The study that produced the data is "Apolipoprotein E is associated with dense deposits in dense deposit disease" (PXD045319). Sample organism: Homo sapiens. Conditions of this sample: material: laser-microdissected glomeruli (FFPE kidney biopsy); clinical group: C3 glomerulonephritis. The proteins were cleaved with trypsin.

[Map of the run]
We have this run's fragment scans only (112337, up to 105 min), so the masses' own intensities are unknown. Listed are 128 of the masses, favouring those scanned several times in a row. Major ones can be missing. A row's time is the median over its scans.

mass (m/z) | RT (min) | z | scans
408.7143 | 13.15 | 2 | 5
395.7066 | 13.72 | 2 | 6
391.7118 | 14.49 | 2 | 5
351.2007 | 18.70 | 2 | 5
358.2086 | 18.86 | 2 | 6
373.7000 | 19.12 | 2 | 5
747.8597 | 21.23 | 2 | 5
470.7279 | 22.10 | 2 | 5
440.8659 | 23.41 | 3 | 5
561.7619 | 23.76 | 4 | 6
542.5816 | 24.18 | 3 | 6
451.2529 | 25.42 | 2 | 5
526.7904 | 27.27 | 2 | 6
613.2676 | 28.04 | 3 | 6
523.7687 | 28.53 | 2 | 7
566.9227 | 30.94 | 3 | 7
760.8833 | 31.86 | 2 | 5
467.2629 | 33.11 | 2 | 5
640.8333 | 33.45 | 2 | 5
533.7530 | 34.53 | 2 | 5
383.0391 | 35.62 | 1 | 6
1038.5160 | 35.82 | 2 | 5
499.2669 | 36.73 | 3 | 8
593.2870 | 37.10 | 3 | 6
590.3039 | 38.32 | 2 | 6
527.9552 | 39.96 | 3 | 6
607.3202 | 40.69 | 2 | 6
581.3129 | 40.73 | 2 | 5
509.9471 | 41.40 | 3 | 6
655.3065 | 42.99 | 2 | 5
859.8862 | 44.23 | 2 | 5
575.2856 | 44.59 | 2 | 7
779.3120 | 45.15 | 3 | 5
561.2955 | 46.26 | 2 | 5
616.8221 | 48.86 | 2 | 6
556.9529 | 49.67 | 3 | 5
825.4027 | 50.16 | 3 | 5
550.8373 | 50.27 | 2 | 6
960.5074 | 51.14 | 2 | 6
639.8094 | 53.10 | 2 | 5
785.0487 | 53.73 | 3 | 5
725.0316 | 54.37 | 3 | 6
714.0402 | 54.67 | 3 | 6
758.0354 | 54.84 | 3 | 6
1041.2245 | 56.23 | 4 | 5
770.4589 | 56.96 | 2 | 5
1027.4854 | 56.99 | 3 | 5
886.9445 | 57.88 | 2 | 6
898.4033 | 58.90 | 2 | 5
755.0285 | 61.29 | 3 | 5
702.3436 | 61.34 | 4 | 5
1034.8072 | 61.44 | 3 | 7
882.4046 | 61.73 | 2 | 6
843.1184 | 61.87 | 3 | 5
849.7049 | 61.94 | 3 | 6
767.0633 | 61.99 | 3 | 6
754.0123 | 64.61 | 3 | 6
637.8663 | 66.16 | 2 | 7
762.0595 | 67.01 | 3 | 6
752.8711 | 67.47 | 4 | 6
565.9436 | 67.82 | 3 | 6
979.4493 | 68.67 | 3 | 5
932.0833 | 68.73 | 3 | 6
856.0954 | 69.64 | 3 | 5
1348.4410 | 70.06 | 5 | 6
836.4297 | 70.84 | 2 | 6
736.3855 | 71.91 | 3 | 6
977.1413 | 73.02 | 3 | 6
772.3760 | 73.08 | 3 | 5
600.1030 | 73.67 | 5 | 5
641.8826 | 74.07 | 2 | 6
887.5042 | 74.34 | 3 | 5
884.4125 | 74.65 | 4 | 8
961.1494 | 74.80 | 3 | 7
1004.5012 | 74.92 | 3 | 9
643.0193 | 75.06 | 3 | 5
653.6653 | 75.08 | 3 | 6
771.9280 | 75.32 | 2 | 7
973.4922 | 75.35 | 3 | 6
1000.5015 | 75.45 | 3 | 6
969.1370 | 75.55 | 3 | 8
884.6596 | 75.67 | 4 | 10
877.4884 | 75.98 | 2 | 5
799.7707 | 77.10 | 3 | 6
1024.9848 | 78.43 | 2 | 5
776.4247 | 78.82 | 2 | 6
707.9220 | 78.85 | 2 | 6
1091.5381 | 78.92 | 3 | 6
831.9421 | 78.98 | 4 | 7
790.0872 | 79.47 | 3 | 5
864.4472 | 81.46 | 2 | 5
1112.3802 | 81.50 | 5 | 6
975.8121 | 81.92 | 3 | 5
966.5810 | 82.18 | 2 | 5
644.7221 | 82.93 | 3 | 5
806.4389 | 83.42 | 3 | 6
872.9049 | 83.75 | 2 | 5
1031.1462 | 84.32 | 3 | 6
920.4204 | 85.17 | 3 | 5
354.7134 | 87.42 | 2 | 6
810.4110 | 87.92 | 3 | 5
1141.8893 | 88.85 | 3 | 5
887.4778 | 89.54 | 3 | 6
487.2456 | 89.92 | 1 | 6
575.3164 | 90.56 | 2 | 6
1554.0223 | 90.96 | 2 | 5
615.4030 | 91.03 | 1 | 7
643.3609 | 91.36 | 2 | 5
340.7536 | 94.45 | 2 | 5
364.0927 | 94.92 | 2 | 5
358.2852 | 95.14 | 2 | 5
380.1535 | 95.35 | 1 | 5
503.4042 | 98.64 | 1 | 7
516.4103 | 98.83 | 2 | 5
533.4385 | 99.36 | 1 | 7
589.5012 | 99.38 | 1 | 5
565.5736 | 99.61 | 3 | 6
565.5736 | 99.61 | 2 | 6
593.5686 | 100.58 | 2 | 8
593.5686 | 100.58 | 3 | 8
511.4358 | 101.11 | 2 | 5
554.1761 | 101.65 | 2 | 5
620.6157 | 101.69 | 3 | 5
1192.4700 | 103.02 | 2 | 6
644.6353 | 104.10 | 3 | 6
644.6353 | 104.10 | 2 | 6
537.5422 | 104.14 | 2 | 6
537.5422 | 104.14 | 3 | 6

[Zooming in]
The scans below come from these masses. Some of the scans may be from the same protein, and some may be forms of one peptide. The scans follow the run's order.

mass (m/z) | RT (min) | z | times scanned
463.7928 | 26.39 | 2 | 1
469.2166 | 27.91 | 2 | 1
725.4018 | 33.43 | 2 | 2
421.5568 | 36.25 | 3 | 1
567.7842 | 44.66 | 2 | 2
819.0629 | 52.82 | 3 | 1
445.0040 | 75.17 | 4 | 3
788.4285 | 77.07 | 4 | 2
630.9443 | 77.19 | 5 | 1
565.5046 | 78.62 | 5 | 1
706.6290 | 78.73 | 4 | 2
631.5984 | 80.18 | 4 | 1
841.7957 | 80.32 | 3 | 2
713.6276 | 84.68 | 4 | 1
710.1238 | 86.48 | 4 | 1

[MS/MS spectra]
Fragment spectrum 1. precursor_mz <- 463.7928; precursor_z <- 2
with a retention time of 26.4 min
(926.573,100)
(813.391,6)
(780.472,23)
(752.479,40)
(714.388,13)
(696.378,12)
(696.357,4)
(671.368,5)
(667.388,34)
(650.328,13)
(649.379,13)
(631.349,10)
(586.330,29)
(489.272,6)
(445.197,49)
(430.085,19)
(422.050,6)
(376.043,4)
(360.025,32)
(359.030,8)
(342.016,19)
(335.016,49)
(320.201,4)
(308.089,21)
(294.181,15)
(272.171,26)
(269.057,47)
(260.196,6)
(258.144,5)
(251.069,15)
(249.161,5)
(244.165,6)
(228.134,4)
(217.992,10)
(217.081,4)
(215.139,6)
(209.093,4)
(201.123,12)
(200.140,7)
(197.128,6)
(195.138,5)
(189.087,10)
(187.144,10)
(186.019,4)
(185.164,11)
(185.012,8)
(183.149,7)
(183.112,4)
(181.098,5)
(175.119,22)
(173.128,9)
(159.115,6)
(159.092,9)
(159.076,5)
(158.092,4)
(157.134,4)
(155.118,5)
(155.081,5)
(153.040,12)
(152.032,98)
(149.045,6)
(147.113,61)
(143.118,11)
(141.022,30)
Matched peaks:
* 147.11 = y1
* 260.20 = y2
* 155.08 = b2
* 667.39 = b7
* 780.47 = b8
* 649.38 = b7-H2O
* 752.48 = a8
* 926.57 = precursor
Possible identities:
- GPVRGISIK - outside chance
Protein: Small ribosomal subunit protein eS17 (RPS17, P08708), if the peptide is right

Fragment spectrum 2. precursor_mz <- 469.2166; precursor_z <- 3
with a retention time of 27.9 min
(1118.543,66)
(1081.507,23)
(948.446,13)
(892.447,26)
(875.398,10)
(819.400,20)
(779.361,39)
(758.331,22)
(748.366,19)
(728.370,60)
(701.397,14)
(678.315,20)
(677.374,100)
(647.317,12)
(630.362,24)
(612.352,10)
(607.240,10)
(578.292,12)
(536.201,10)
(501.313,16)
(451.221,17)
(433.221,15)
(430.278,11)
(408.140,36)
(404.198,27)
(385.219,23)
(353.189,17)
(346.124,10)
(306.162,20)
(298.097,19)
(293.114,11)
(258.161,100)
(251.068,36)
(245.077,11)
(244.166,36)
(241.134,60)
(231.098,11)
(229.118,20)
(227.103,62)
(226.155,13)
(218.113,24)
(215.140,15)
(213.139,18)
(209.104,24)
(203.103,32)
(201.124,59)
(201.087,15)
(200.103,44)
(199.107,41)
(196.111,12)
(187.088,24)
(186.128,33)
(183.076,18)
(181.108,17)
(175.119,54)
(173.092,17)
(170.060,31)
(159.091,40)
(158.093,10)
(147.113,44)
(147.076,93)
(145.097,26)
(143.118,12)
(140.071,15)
Matched peaks: none made
Possible identities: unassigned
Part of the spectrum fits: WVPEITHHC[+57.0215]PK [z=3] - y1 147.11, y2 244.17, y3 404.20, y5 678.32, y6 779.36, y7 892.45, y9 1118.54

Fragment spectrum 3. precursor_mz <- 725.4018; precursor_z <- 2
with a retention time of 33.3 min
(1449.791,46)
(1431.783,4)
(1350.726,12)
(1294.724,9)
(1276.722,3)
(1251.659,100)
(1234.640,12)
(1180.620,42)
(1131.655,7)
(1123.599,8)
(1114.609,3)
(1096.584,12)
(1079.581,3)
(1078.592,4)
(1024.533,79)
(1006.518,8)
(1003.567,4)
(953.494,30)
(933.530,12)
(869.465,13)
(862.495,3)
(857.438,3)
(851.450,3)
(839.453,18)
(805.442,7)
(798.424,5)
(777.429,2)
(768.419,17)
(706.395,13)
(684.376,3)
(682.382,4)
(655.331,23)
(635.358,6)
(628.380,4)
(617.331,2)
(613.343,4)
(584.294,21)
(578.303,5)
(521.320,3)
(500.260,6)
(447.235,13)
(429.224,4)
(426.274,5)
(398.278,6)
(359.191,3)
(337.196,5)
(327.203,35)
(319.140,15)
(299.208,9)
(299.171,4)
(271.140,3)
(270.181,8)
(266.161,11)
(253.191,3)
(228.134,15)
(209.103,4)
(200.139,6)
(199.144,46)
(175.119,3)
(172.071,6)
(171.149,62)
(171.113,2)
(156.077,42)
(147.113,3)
Matched peaks:
* 156.08 = y1
* 319.14 = y2
* 447.24 = y3
* 584.29 = y4
* 655.33 = y5
* 768.42 = y6
* 839.45 = y7
* 953.49 = y8
* 1024.53 = y9
* 1123.60 = y10
* 1180.62 = y11
* 1251.66 = y12
* 1350.73 = y13
* 199.14 = b2
* 270.18 = b3
* 327.20 = b4
* 426.27 = b5
* 682.38 = b8
* 1003.57 = b11
* 1131.66 = b12
* 1294.72 = b13
* 429.22 = y3-H2O
* 1234.64 = y12-NH3
* 1276.72 = b13-H2O
* 171.15 = a2
* 299.21 = a4
* 398.28 = a5
* 1449.79 = precursor
* 171.11 = internal-VA
* 209.10 = internal-AH
* 228.13 = internal-VAG
* 266.16 = internal-HK
* 299.17 = internal-NAL
* 337.20 = internal-AHK
* 500.26 = internal-AHKY
Possible identities:
- VVAGVANALAHKYH - secure
Protein: Hemoglobin subunit beta (HBB, P68871) (or a close relative)

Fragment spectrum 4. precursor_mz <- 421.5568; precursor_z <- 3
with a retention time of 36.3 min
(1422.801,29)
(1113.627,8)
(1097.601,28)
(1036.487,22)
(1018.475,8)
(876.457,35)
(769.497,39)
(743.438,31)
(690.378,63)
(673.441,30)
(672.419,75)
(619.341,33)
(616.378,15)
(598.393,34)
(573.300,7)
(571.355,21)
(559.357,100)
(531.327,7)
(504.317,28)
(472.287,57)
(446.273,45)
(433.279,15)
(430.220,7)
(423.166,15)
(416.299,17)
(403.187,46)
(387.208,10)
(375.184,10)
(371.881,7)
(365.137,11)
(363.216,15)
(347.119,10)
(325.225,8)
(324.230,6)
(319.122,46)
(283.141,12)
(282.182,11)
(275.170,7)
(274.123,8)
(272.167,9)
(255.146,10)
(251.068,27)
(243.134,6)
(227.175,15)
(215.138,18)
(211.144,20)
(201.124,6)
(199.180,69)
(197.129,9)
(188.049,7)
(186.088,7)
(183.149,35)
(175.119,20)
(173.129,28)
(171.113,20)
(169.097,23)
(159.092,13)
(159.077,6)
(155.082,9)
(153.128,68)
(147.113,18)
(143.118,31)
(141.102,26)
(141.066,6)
Matched peaks:
* 147.11 = y1
* 433.28 = y4
* 504.32 = y5
* 619.34 = y6
* 690.38 = y7
* 876.46 = y8
* 1036.49 = y9
* 227.18 = b2
* 387.21 = b3
* 430.22 = y8-NH3 2+
* 1018.48 = y9-H2O
* 199.18 = a2
* 159.09 = W immonium
Possible identities:
- LLC[+57.0215]WADAGTKK - secure
Protein: Nidogen-2 (NID2, Q14112)
Probable co-eluting peptide: APIIAVTR [z=2] - b2 169.10, y1 175.12, b3 282.18, y4 446.27, y5 559.36, y7 769.50

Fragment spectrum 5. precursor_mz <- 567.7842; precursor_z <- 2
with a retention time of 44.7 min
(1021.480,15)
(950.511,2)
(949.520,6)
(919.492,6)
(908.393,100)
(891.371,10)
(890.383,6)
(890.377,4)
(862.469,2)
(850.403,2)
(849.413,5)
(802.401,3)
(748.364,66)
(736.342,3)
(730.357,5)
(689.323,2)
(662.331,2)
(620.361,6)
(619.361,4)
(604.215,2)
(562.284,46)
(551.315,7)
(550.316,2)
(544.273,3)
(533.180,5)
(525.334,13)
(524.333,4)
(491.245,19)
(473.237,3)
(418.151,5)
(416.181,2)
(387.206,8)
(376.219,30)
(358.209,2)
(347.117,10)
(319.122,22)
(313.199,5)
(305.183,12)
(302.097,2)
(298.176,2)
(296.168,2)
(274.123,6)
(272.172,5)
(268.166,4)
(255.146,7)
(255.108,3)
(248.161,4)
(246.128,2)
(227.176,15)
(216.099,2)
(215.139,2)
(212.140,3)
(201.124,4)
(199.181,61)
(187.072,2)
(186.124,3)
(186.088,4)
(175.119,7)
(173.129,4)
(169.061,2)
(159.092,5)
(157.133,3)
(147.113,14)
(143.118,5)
Against scan 4, the neutral mass is about 128.09 Da lighter. The peaks in common include that scan's b2, b3 and y1. Moved by the same mass: that scan's y4 to 305.18 (y3 here), y5 to 376.22 (y4 here), y6 to 491.25 (y5 here), y7 to 562.28 (y6 here), y8 to 748.36 (y7 here).
Matched peaks:
* 147.11 = y1
* 248.16 = y2
* 305.18 = y3
* 376.22 = y4
* 491.25 = y5
* 246.13 = y5 2+
* 562.28 = y6
* 748.36 = y7
* 908.39 = y8
* 1021.48 = y9
* 227.18 = b2
* 387.21 = b3
* 358.21 = y4-H2O
* 473.24 = y5-H2O
* 544.27 = y6-H2O
* 730.36 = y7-H2O
* 890.38 = y8-H2O
* 891.37 = y8-NH3
* 199.18 = a2
* 187.07 = internal-AD
* 274.12 = internal-LC[+57.0215]
* 319.12 = internal-C[+57.0215]W-CO
* 347.12 = internal-C[+57.0215]W
* 533.18 = internal-C[+57.0215]WAD
* 159.09 = W immonium
Possible identities:
- LLC[+57.0215]WADAGTK - secure
Protein: Nidogen-2 (NID2, Q14112)

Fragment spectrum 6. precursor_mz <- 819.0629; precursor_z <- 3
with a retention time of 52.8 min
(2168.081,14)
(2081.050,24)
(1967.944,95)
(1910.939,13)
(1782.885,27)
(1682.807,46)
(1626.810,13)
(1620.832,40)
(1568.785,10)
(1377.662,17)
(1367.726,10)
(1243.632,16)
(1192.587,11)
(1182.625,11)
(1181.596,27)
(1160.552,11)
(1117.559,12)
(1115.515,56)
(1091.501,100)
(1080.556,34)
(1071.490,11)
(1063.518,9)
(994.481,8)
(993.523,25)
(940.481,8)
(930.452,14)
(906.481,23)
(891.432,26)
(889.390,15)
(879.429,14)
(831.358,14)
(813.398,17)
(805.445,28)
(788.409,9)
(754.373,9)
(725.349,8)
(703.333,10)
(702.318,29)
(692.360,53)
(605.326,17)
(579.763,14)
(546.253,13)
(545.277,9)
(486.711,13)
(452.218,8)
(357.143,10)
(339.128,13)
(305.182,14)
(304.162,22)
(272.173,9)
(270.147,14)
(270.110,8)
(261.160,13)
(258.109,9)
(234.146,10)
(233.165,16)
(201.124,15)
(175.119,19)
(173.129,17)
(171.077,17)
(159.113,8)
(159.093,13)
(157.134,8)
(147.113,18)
Matched peaks:
* 175.12 = y1
* 304.16 = y2
* 702.32 = y5
* 831.36 = y6
* 1115.52 = y9
* 1568.79 = y13
* 813.40 = y14 2+
* 1682.81 = y15
* 891.43 = y16 2+
* 1910.94 = y17
* 1967.94 = y18
* 2081.05 = y19
* 2168.08 = y20
* 270.11 = b3-H2O
* 357.14 = b4-H2O
* 754.37 = b16-H2O 2+
* 159.09 = W immonium
Possible identities:
- EGTSLGEVGGPDLKGQVEPWDER - secure
Protein: Nidogen-2 (NID2, Q14112)

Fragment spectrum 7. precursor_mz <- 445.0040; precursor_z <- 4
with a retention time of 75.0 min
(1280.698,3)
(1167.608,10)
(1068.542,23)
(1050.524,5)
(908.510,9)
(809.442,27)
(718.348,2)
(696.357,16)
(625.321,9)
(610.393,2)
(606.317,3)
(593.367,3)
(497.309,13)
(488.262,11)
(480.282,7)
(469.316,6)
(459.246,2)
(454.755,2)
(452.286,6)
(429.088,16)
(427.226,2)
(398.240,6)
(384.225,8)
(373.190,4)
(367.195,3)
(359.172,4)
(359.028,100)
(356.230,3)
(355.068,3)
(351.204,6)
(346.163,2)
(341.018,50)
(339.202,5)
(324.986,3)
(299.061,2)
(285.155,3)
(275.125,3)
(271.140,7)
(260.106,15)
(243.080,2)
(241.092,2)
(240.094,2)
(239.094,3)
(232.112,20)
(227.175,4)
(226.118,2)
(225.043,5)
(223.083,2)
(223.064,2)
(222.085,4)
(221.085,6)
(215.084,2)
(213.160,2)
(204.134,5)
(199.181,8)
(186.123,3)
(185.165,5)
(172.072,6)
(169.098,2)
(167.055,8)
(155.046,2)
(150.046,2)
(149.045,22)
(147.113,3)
Matched peaks:
* 147.11 = y1
* 204.13 = y2
* 351.20 = y3
* 488.26 = y4
* 625.32 = y5
* 696.36 = y6
* 809.44 = y7
* 908.51 = y8
* 454.76 = y8 2+
* 1068.54 = y9
* 1167.61 = y10
* 1280.70 = y11
* 227.18 = b2
* 398.24 = b4
* 497.31 = b5
* 610.39 = b6
* 186.12 = y2-H2O
* 480.28 = b5-NH3
* 593.37 = b6-NH3
* 199.18 = a2
* 469.32 = a5
* 271.14 = internal-GNV
* 285.16 = internal-LGN
* 346.16 = internal-AHH
* 373.19 = internal-LVC[+57.0215]
* 384.23 = internal-LGNV
* 459.25 = internal-LAHH
Possible identities:
- LLGNVLVC[+57.0215]VLAHHFGK - secure
Protein: Hemoglobin subunit beta (HBB, P68871) (or a close relative)

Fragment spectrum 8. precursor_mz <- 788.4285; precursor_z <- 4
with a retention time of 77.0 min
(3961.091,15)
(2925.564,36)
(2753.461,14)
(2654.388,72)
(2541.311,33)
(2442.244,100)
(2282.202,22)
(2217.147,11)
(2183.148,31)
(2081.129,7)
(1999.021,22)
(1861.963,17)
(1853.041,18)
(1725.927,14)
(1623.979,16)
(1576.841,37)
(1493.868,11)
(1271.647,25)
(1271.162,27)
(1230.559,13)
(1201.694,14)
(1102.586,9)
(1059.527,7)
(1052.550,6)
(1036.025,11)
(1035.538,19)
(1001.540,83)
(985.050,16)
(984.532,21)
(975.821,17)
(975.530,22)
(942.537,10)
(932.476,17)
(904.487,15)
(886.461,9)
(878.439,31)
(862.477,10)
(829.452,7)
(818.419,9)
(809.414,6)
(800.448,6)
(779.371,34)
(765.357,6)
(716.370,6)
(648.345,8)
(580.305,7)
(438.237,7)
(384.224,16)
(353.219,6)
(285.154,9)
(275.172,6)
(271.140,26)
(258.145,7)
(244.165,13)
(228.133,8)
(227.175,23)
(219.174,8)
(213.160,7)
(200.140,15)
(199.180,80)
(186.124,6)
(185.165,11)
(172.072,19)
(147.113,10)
Relative to scan 7, the neutral mass is about 1373.70 Da heavier. Recurring here: scan 7's b2 and y1. Moved by the same mass: that scan's y4 to 1861.96 (y16 here), y5 to 1999.02 (y17 here), y7 to 2183.15 (y19 here), y8 to 2282.20 (y20 here), y9 to 2442.24 (y21 here).
Matched peaks:
* 147.11 = y1
* 275.17 = y2
* 438.24 = y3
* 580.31 = y5
* 904.49 = y8
* 1001.54 = y9
* 1102.59 = y10
* 1861.96 = y16
* 1999.02 = y17
* 1035.54 = y18 2+
* 2183.15 = y19
* 2282.20 = y20
* 2442.24 = y21
* 2541.31 = y22
* 1271.16 = y22 2+
* 2654.39 = y23
* 2753.46 = y24
* 975.53 = y26 3+
* 227.18 = b2
* 258.15 = y2-NH3
* 984.53 = y9-NH3
* 199.18 = a2
* 172.07 = internal-GN
* 185.17 = internal-VL-CO
* 200.14 = internal-GK[+14.0157]
* 213.16 = internal-VL
* 228.13 = internal-VQ
* 271.14 = internal-GNV
* 285.15 = internal-LGN
* 384.22 = internal-LGNV
Possible identities:
- LLGNVLVC[+57.0215]VLAHHFGK[+14.0157]EFTPPVQAAYQK - favoured
- LLGNVLVC[+57.0215]VLAHHFGKE[+14.0157]FTPPVQAAYQK - outside chance
Protein: Hemoglobin subunit beta (HBB, P68871) (or a close relative), if the peptide is right

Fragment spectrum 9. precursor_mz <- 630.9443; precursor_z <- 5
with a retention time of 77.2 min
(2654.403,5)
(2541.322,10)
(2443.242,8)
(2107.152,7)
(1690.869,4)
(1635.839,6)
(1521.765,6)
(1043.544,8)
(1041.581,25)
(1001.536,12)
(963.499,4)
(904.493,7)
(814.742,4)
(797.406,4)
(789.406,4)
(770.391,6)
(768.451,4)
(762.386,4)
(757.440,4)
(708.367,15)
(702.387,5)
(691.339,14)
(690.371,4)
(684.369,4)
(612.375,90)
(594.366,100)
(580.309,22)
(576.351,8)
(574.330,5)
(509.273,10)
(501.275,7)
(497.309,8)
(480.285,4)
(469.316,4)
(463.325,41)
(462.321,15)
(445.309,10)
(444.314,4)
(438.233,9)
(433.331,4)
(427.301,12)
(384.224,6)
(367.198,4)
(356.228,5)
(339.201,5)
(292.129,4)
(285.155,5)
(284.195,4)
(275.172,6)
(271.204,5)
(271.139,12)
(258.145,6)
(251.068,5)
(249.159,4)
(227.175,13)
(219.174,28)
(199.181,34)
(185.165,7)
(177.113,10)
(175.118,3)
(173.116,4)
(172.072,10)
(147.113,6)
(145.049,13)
Compared with scan 7, the neutral mass is about 1373.70 Da heavier. Recurring here: scan 7's b2, b5 and y1. Moved by the same mass: that scan's y10 to 2541.32 (y22 here), y11 to 2654.40 (y23 here).
Matched peaks:
* 147.11 = y1
* 275.17 = y2
* 438.23 = y3
* 509.27 = y4
* 580.31 = y5
* 708.37 = y6
* 904.49 = y8
* 1001.54 = y9
* 501.28 = y9 2+
* 789.41 = y14 2+
* 814.74 = y21 3+
* 2541.32 = y22
* 2654.40 = y23
* 227.18 = b2
* 284.20 = b3
* 497.31 = b5
* 258.15 = y2-NH3
* 691.34 = y6-NH3
* 480.29 = b5-NH3
* 199.18 = a2
* 469.32 = a5
* 271.14 = internal-GNV
* 285.16 = internal-LGN
* 384.22 = internal-LGNV
Possible identities:
- LLGNVLVC[+57.0215]VLAHHFGK[+14.0157]EFTPPVQAAYQK - favoured
- LLGNVLVC[+57.0215]VLAHHFGKE[+14.0157]FTPPVQAAYQK - outside chance
Protein: Hemoglobin subunit beta (HBB, P68871) (or a close relative), if the peptide is right

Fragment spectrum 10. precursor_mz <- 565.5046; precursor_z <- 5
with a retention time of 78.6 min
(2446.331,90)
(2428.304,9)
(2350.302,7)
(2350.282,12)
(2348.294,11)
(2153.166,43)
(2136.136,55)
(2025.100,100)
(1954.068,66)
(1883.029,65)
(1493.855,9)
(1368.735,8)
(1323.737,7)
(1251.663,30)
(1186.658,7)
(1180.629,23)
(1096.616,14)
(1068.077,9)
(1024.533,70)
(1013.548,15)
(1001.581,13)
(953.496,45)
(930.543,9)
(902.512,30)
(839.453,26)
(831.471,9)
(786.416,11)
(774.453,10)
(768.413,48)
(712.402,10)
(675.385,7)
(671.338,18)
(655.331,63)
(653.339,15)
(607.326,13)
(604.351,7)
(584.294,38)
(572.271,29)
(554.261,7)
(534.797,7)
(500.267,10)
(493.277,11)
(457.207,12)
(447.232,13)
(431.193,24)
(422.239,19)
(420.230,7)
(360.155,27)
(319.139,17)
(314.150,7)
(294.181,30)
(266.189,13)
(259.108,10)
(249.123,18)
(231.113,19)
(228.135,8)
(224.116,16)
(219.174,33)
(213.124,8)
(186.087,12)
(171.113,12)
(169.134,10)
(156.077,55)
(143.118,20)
Against scan 3, the neutral mass is about 1373.70 Da heavier. The peaks in common include scan 3's y4, y5, y6, y7, y8, y9, y11 and y12.
Matched peaks:
* 156.08 = y1
* 319.14 = y2
* 447.23 = y3
* 584.29 = y4
* 655.33 = y5
* 768.41 = y6
* 839.45 = y7
* 420.23 = y7 2+
* 953.50 = y8
* 1024.53 = y9
* 1180.63 = y11
* 1251.66 = y12
* 1883.03 = y17
* 1954.07 = y18
* 2025.10 = y19
* 2153.17 = y20
* 2446.33 = y23
* 572.27 = b5
* 671.34 = b6
* 2136.14 = y20-NH3
* 259.11 = b2-H2O
* 360.16 = b3-H2O
* 457.21 = b4-H2O
* 554.26 = b5-H2O
* 249.12 = a2
* 143.12 = internal-VA-CO
* 171.11 = internal-VA
* 186.09 = internal-AN
* 228.14 = internal-VQ
* 294.18 = internal-PPV
* 422.24 = internal-PPVQ
* 493.28 = internal-PPVQA
Possible identities:
- EFTPPVQAAYQK[+14.0157]VVAGVANALAHKYH - favoured
Protein: Hemoglobin subunit beta (HBB, P68871) (or a close relative), if the peptide is right

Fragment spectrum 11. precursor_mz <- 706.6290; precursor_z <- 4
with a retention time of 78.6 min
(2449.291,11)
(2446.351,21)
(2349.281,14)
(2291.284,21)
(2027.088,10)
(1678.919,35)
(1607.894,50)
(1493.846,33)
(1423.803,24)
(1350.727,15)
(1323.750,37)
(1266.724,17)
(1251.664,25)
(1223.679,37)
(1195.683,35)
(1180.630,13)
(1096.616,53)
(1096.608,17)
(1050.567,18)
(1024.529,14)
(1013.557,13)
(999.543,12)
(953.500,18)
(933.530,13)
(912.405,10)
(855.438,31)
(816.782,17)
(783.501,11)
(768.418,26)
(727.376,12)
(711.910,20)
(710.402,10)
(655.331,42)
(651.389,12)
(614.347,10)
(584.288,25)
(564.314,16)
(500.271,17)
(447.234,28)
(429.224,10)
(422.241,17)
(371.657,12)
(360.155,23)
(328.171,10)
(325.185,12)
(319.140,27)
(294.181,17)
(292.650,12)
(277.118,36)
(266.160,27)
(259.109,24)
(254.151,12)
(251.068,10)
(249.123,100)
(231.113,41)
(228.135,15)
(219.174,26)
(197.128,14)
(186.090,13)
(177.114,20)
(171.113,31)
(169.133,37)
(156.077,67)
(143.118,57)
Relative to scan 3, this peptide measures about 1373.70 Da heavier. Shared peaks include that scan's y4, y5, y6, y8, y9, y11, y12 and y13.
Matched peaks:
* 156.08 = y1
* 319.14 = y2
* 447.23 = y3
* 584.29 = y4
* 292.65 = y4 2+
* 655.33 = y5
* 328.17 = y5 2+
* 768.42 = y6
* 953.50 = y8
* 1024.53 = y9
* 1180.63 = y11
* 1251.66 = y12
* 1350.73 = y13
* 2349.28 = y22
* 2446.35 = y23
* 1223.68 = y23 2+
* 277.12 = b2
* 429.22 = y3-H2O
* 259.11 = b2-H2O
* 360.16 = b3-H2O
* 249.12 = a2
* 228.14 = internal-VAG
* 294.18 = internal-PPV
* 325.19 = internal-PVQ
* 422.24 = internal-PPVQ
* 564.31 = internal-PPVQAA
Possible identities:
- EFTPPVQAAYQK[+14.0157]VVAGVANALAHKYH - favoured
Protein: Hemoglobin subunit beta (HBB, P68871) (or a close relative), if the peptide is right

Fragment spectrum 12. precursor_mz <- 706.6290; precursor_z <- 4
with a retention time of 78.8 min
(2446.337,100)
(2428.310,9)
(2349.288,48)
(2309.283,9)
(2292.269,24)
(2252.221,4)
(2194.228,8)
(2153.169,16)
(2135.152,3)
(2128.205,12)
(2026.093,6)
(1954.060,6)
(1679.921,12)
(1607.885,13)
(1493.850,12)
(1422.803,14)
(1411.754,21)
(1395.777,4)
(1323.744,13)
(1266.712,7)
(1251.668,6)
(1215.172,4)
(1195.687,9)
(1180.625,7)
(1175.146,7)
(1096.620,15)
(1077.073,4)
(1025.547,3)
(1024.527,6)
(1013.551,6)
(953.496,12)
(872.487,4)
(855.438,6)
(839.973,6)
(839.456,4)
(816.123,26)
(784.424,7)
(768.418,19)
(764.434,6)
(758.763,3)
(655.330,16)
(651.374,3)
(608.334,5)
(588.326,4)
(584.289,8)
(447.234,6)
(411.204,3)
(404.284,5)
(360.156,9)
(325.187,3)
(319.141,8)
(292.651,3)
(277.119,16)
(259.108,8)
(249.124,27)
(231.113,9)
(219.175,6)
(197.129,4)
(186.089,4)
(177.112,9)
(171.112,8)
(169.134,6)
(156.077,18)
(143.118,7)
Relative to scan 3, this peptide measures about 1373.70 Da heavier. The peaks in common include scan 3's y4, y5, y6, y7, y8, y9, y11 and y12.
Matched peaks:
* 156.08 = y1
* 319.14 = y2
* 447.23 = y3
* 584.29 = y4
* 292.65 = y4 2+
* 655.33 = y5
* 768.42 = y6
* 839.46 = y7
* 953.50 = y8
* 1024.53 = y9
* 1180.63 = y11
* 1251.67 = y12
* 1954.06 = y18
* 2153.17 = y20
* 1077.07 = y20 2+
* 2252.22 = y21
* 2349.29 = y22
* 1175.15 = y22 2+
* 2446.34 = y23
* 816.12 = y23 3+
* 277.12 = b2
* 1215.17 = y23-NH3 2+
* 259.11 = b2-H2O
* 360.16 = b3-H2O
* 249.12 = a2
* 143.12 = internal-VA-CO
* 169.13 = internal-PV-CO
* 171.11 = internal-VA
* 186.09 = internal-AN
* 197.13 = internal-PV
* 325.19 = internal-PVQ
Possible identities:
- EFTPPVQAAYQK[+14.0157]VVAGVANALAHKYH - favoured
Protein: Hemoglobin subunit beta (HBB, P68871) (or a close relative), if the peptide is right

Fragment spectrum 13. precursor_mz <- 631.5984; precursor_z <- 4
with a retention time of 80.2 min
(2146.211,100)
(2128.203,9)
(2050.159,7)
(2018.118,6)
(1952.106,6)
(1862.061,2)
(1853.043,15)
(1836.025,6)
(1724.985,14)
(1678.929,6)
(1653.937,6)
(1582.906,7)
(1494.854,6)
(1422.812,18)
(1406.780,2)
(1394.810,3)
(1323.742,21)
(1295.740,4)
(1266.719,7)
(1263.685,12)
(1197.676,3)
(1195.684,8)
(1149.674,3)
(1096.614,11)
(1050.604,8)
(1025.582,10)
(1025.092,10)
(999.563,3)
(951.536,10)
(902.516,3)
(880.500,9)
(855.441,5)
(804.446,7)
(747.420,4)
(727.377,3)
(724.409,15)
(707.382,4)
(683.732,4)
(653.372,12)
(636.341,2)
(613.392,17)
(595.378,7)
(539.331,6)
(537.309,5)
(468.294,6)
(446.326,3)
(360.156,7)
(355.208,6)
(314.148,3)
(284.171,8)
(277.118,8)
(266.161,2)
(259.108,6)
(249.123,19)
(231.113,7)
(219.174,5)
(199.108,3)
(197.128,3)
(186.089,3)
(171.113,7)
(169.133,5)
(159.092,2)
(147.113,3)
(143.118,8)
Matched peaks:
* 147.11 = y1
* 284.17 = y2
* 355.21 = y3
* 468.29 = y4
* 539.33 = y5
* 653.37 = y6
* 724.41 = y7
* 880.50 = y9
* 951.54 = y10
* 1050.60 = y11
* 1149.67 = y12
* 1582.91 = y15
* 1653.94 = y16
* 1724.99 = y17
* 1853.04 = y18
* 1952.11 = y19
* 1025.09 = y20 2+
* 683.73 = y20 3+
* 2146.21 = y21
* 537.31 = y21 4+
* 1197.68 = y23 2+
* 277.12 = b2
* 266.16 = y2-H2O
* 636.34 = y6-NH3
* 707.38 = y7-NH3
* 1836.03 = y18-NH3
* 259.11 = b2-H2O
* 360.16 = b3-H2O
* 249.12 = a2
* 143.12 = internal-VA-CO
* 169.13 = internal-PV-CO
* 171.11 = internal-VA
* 186.09 = internal-AN
* 197.13 = internal-PV
* 199.11 = internal-TP
Possible identities:
- EFTPPVQAAYQK[+14.0157]VVAGVANALAHK - probable
Protein: Hemoglobin subunit beta (HBB, P68871) (or a close relative)

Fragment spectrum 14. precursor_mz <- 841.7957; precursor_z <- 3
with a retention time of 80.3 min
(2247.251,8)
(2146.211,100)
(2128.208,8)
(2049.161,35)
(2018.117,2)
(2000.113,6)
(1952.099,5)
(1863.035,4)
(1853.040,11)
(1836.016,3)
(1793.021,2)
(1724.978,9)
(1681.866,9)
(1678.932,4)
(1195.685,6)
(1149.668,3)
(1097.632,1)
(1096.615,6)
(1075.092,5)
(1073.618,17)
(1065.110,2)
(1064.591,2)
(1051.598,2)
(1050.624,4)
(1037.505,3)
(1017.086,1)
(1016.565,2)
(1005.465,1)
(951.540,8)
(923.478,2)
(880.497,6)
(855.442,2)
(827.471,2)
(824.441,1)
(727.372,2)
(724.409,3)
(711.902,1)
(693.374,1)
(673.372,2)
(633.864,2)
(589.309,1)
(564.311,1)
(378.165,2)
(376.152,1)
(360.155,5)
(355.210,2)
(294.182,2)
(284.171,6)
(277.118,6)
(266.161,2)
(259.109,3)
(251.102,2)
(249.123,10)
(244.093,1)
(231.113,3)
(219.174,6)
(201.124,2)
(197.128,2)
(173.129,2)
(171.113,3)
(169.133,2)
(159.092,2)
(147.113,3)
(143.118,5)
The same neutral mass as scan 13, in a different charge state and at about the same time. Recurring here: that scan's y7, y9, y10, y12, y17, y18, y19 and y21.
Matched peaks:
* 147.11 = y1
* 284.17 = y2
* 355.21 = y3
* 724.41 = y7
* 880.50 = y9
* 951.54 = y10
* 1149.67 = y12
* 827.47 = y16 2+
* 1724.98 = y17
* 1853.04 = y18
* 1952.10 = y19
* 2049.16 = y20
* 2146.21 = y21
* 1073.62 = y21 2+
* 2247.25 = y22
* 277.12 = b2
* 378.17 = b3
* 266.16 = y2-H2O
* 1836.02 = y18-NH3
* 1016.57 = y20-NH3 2+
* 1065.11 = y21-NH3 2+
* 259.11 = b2-H2O
* 360.16 = b3-H2O
* 249.12 = a2
* 143.12 = internal-VA-CO
* 169.13 = internal-PV-CO
* 171.11 = internal-VA
* 197.13 = internal-PV
* 294.18 = internal-PPV
* 564.31 = internal-PPVQAA
Possible identities:
- EFTPPVQAAYQK[+14.0157]VVAGVANALAHK - probable
Protein: Hemoglobin subunit beta (HBB, P68871) (or a close relative)

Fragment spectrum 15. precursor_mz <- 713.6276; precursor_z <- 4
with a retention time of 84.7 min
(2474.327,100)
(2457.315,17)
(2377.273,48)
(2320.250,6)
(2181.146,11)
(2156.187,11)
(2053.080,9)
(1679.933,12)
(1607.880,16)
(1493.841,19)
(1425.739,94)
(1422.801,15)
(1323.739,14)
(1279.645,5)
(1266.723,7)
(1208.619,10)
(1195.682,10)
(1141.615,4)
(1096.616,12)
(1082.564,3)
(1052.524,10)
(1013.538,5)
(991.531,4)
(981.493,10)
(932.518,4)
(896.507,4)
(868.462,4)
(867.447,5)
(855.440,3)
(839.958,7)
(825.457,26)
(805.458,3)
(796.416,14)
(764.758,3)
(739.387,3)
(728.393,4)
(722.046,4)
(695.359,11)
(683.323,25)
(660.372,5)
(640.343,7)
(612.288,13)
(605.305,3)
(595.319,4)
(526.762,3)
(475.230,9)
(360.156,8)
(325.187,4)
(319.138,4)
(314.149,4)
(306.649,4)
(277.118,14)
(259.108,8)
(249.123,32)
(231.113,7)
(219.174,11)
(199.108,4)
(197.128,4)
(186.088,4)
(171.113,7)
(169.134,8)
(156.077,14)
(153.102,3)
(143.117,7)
Matched peaks:
* 156.08 = y1
* 319.14 = y2
* 991.53 = y18 2+
* 2053.08 = y19
* 2181.15 = y20
* 2377.27 = y22
* 2474.33 = y23
* 277.12 = b2
* 1082.56 = y20-NH3 2+
* 2457.32 = y23-NH3
* 259.11 = b2-H2O
* 360.16 = b3-H2O
* 249.12 = a2
* 325.19 = internal-PVQ
* 143.12 = K(ac) immonium
Possible identities:
- EFTPPVQAAYQKVVAGVANALAHK[+42.0106]YH - outside chance
- EFTPPVQAAYQK[+42.0106]VVAGVANALAHKYH - outside chance
Protein: Hemoglobin subunit beta (HBB, P68871) (or a close relative), if the peptide is right

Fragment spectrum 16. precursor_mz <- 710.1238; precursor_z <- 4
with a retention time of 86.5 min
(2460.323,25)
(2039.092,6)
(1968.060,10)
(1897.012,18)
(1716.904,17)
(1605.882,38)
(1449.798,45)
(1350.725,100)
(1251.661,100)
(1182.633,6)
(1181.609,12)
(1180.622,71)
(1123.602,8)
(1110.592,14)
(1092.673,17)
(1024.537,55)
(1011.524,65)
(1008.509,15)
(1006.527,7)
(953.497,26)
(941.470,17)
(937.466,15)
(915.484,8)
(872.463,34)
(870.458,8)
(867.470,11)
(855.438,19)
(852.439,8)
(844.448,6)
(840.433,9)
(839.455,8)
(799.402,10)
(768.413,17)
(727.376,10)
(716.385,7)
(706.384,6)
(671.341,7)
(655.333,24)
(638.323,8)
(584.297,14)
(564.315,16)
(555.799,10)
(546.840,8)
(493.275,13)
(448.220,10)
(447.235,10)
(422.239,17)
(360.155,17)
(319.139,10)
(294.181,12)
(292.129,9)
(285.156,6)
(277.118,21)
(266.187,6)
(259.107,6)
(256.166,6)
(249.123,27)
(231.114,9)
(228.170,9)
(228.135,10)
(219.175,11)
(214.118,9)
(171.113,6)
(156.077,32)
Relative to scan 3, the neutral mass is about 1387.68 Da heavier. Shared peaks include scan 3's y6, y7, y8, y9, y10, y11, y12 and y13.
Matched peaks:
* 156.08 = y1
* 319.14 = y2
* 447.24 = y3
* 584.30 = y4
* 655.33 = y5
* 768.41 = y6
* 839.46 = y7
* 953.50 = y8
* 1024.54 = y9
* 1123.60 = y10
* 1180.62 = y11
* 1251.66 = y12
* 1350.73 = y13
* 1449.80 = y14
* 1605.88 = y15
* 867.47 = y16 2+
* 1897.01 = y17
* 1968.06 = y18
* 2039.09 = y19
* 2460.32 = y23
* 277.12 = b2
* 671.34 = b6
* 799.40 = b7
* 941.47 = b9
* 1716.90 = y16-NH3
* 1011.52 = y19-NH3 2+
* 259.11 = b2-H2O
* 360.16 = b3-H2O
* 249.12 = a2
* 171.11 = internal-VA
* 228.14 = internal-VQ
* 228.17 = internal-K[+27.9949]V-CO
* 256.17 = internal-K[+27.9949]V
* 285.16 = internal-QK[+27.9949]
* 292.13 = internal-YQ
* 294.18 = internal-PPV
* 422.24 = internal-PPVQ
* 448.22 = internal-YQK[+27.9949]
* 493.28 = internal-PPVQA
* 564.32 = internal-PPVQAA
Possible identities:
- EFTPPVQAAYQK[+27.9949]VVAGVANALAHKYH - probable
Protein: Hemoglobin subunit beta (HBB, P68871) (or a close relative)

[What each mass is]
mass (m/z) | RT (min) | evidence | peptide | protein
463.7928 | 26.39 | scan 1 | GPVRGISIK (only a guess) | RPS17, if the peptide is right
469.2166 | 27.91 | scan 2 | unassigned | -
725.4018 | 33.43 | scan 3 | VVAGVANALAHKYH | HBB (or a close relative)
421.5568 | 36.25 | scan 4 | LLC[+57.0215]WADAGTKK | NID2
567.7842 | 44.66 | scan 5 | LLC[+57.0215]WADAGTK | NID2
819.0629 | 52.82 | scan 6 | EGTSLGEVGGPDLKGQVEPWDER | NID2
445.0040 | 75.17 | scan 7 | LLGNVLVC[+57.0215]VLAHHFGK | HBB (or a close relative)
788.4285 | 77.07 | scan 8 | LLGNVLVC[+57.0215]VLAHHFGK[+14.0157]EFTPPVQAAYQK (uncertain) | HBB (or a close relative), if the peptide is right
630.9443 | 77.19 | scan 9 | LLGNVLVC[+57.0215]VLAHHFGK[+14.0157]EFTPPVQAAYQK (uncertain) | HBB (or a close relative), if the peptide is right
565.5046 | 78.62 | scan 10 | EFTPPVQAAYQK[+14.0157]VVAGVANALAHKYH (uncertain) | HBB (or a close relative), if the peptide is right
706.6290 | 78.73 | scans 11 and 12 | EFTPPVQAAYQK[+14.0157]VVAGVANALAHKYH (uncertain) | HBB (or a close relative), if the peptide is right
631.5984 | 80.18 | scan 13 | EFTPPVQAAYQK[+14.0157]VVAGVANALAHK | HBB (or a close relative)
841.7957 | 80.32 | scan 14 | EFTPPVQAAYQK[+14.0157]VVAGVANALAHK | HBB (or a close relative)
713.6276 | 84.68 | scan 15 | EFTPPVQAAYQKVVAGVANALAHK[+42.0106]YH (only a guess) | HBB (or a close relative), if the peptide is right
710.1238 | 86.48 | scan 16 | EFTPPVQAAYQK[+27.9949]VVAGVANALAHKYH | HBB (or a close relative)

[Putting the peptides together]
- Scans 3, 7, 13, 14 and 16: 4 peptides of Hemoglobin subunit beta (HBB, P68871). These scans cover residues 106-147 of its 147 residues. 1 of the peptides could also come from a close relative. Scans 8, 9, 10, 11, 12 and 15 may belong here too.
- Scans 4, 5 and 6: 3 peptides of Nidogen-2 (NID2, Q14112). These scans cover residues 367-389 and 1287-1297 of its 1375 residues.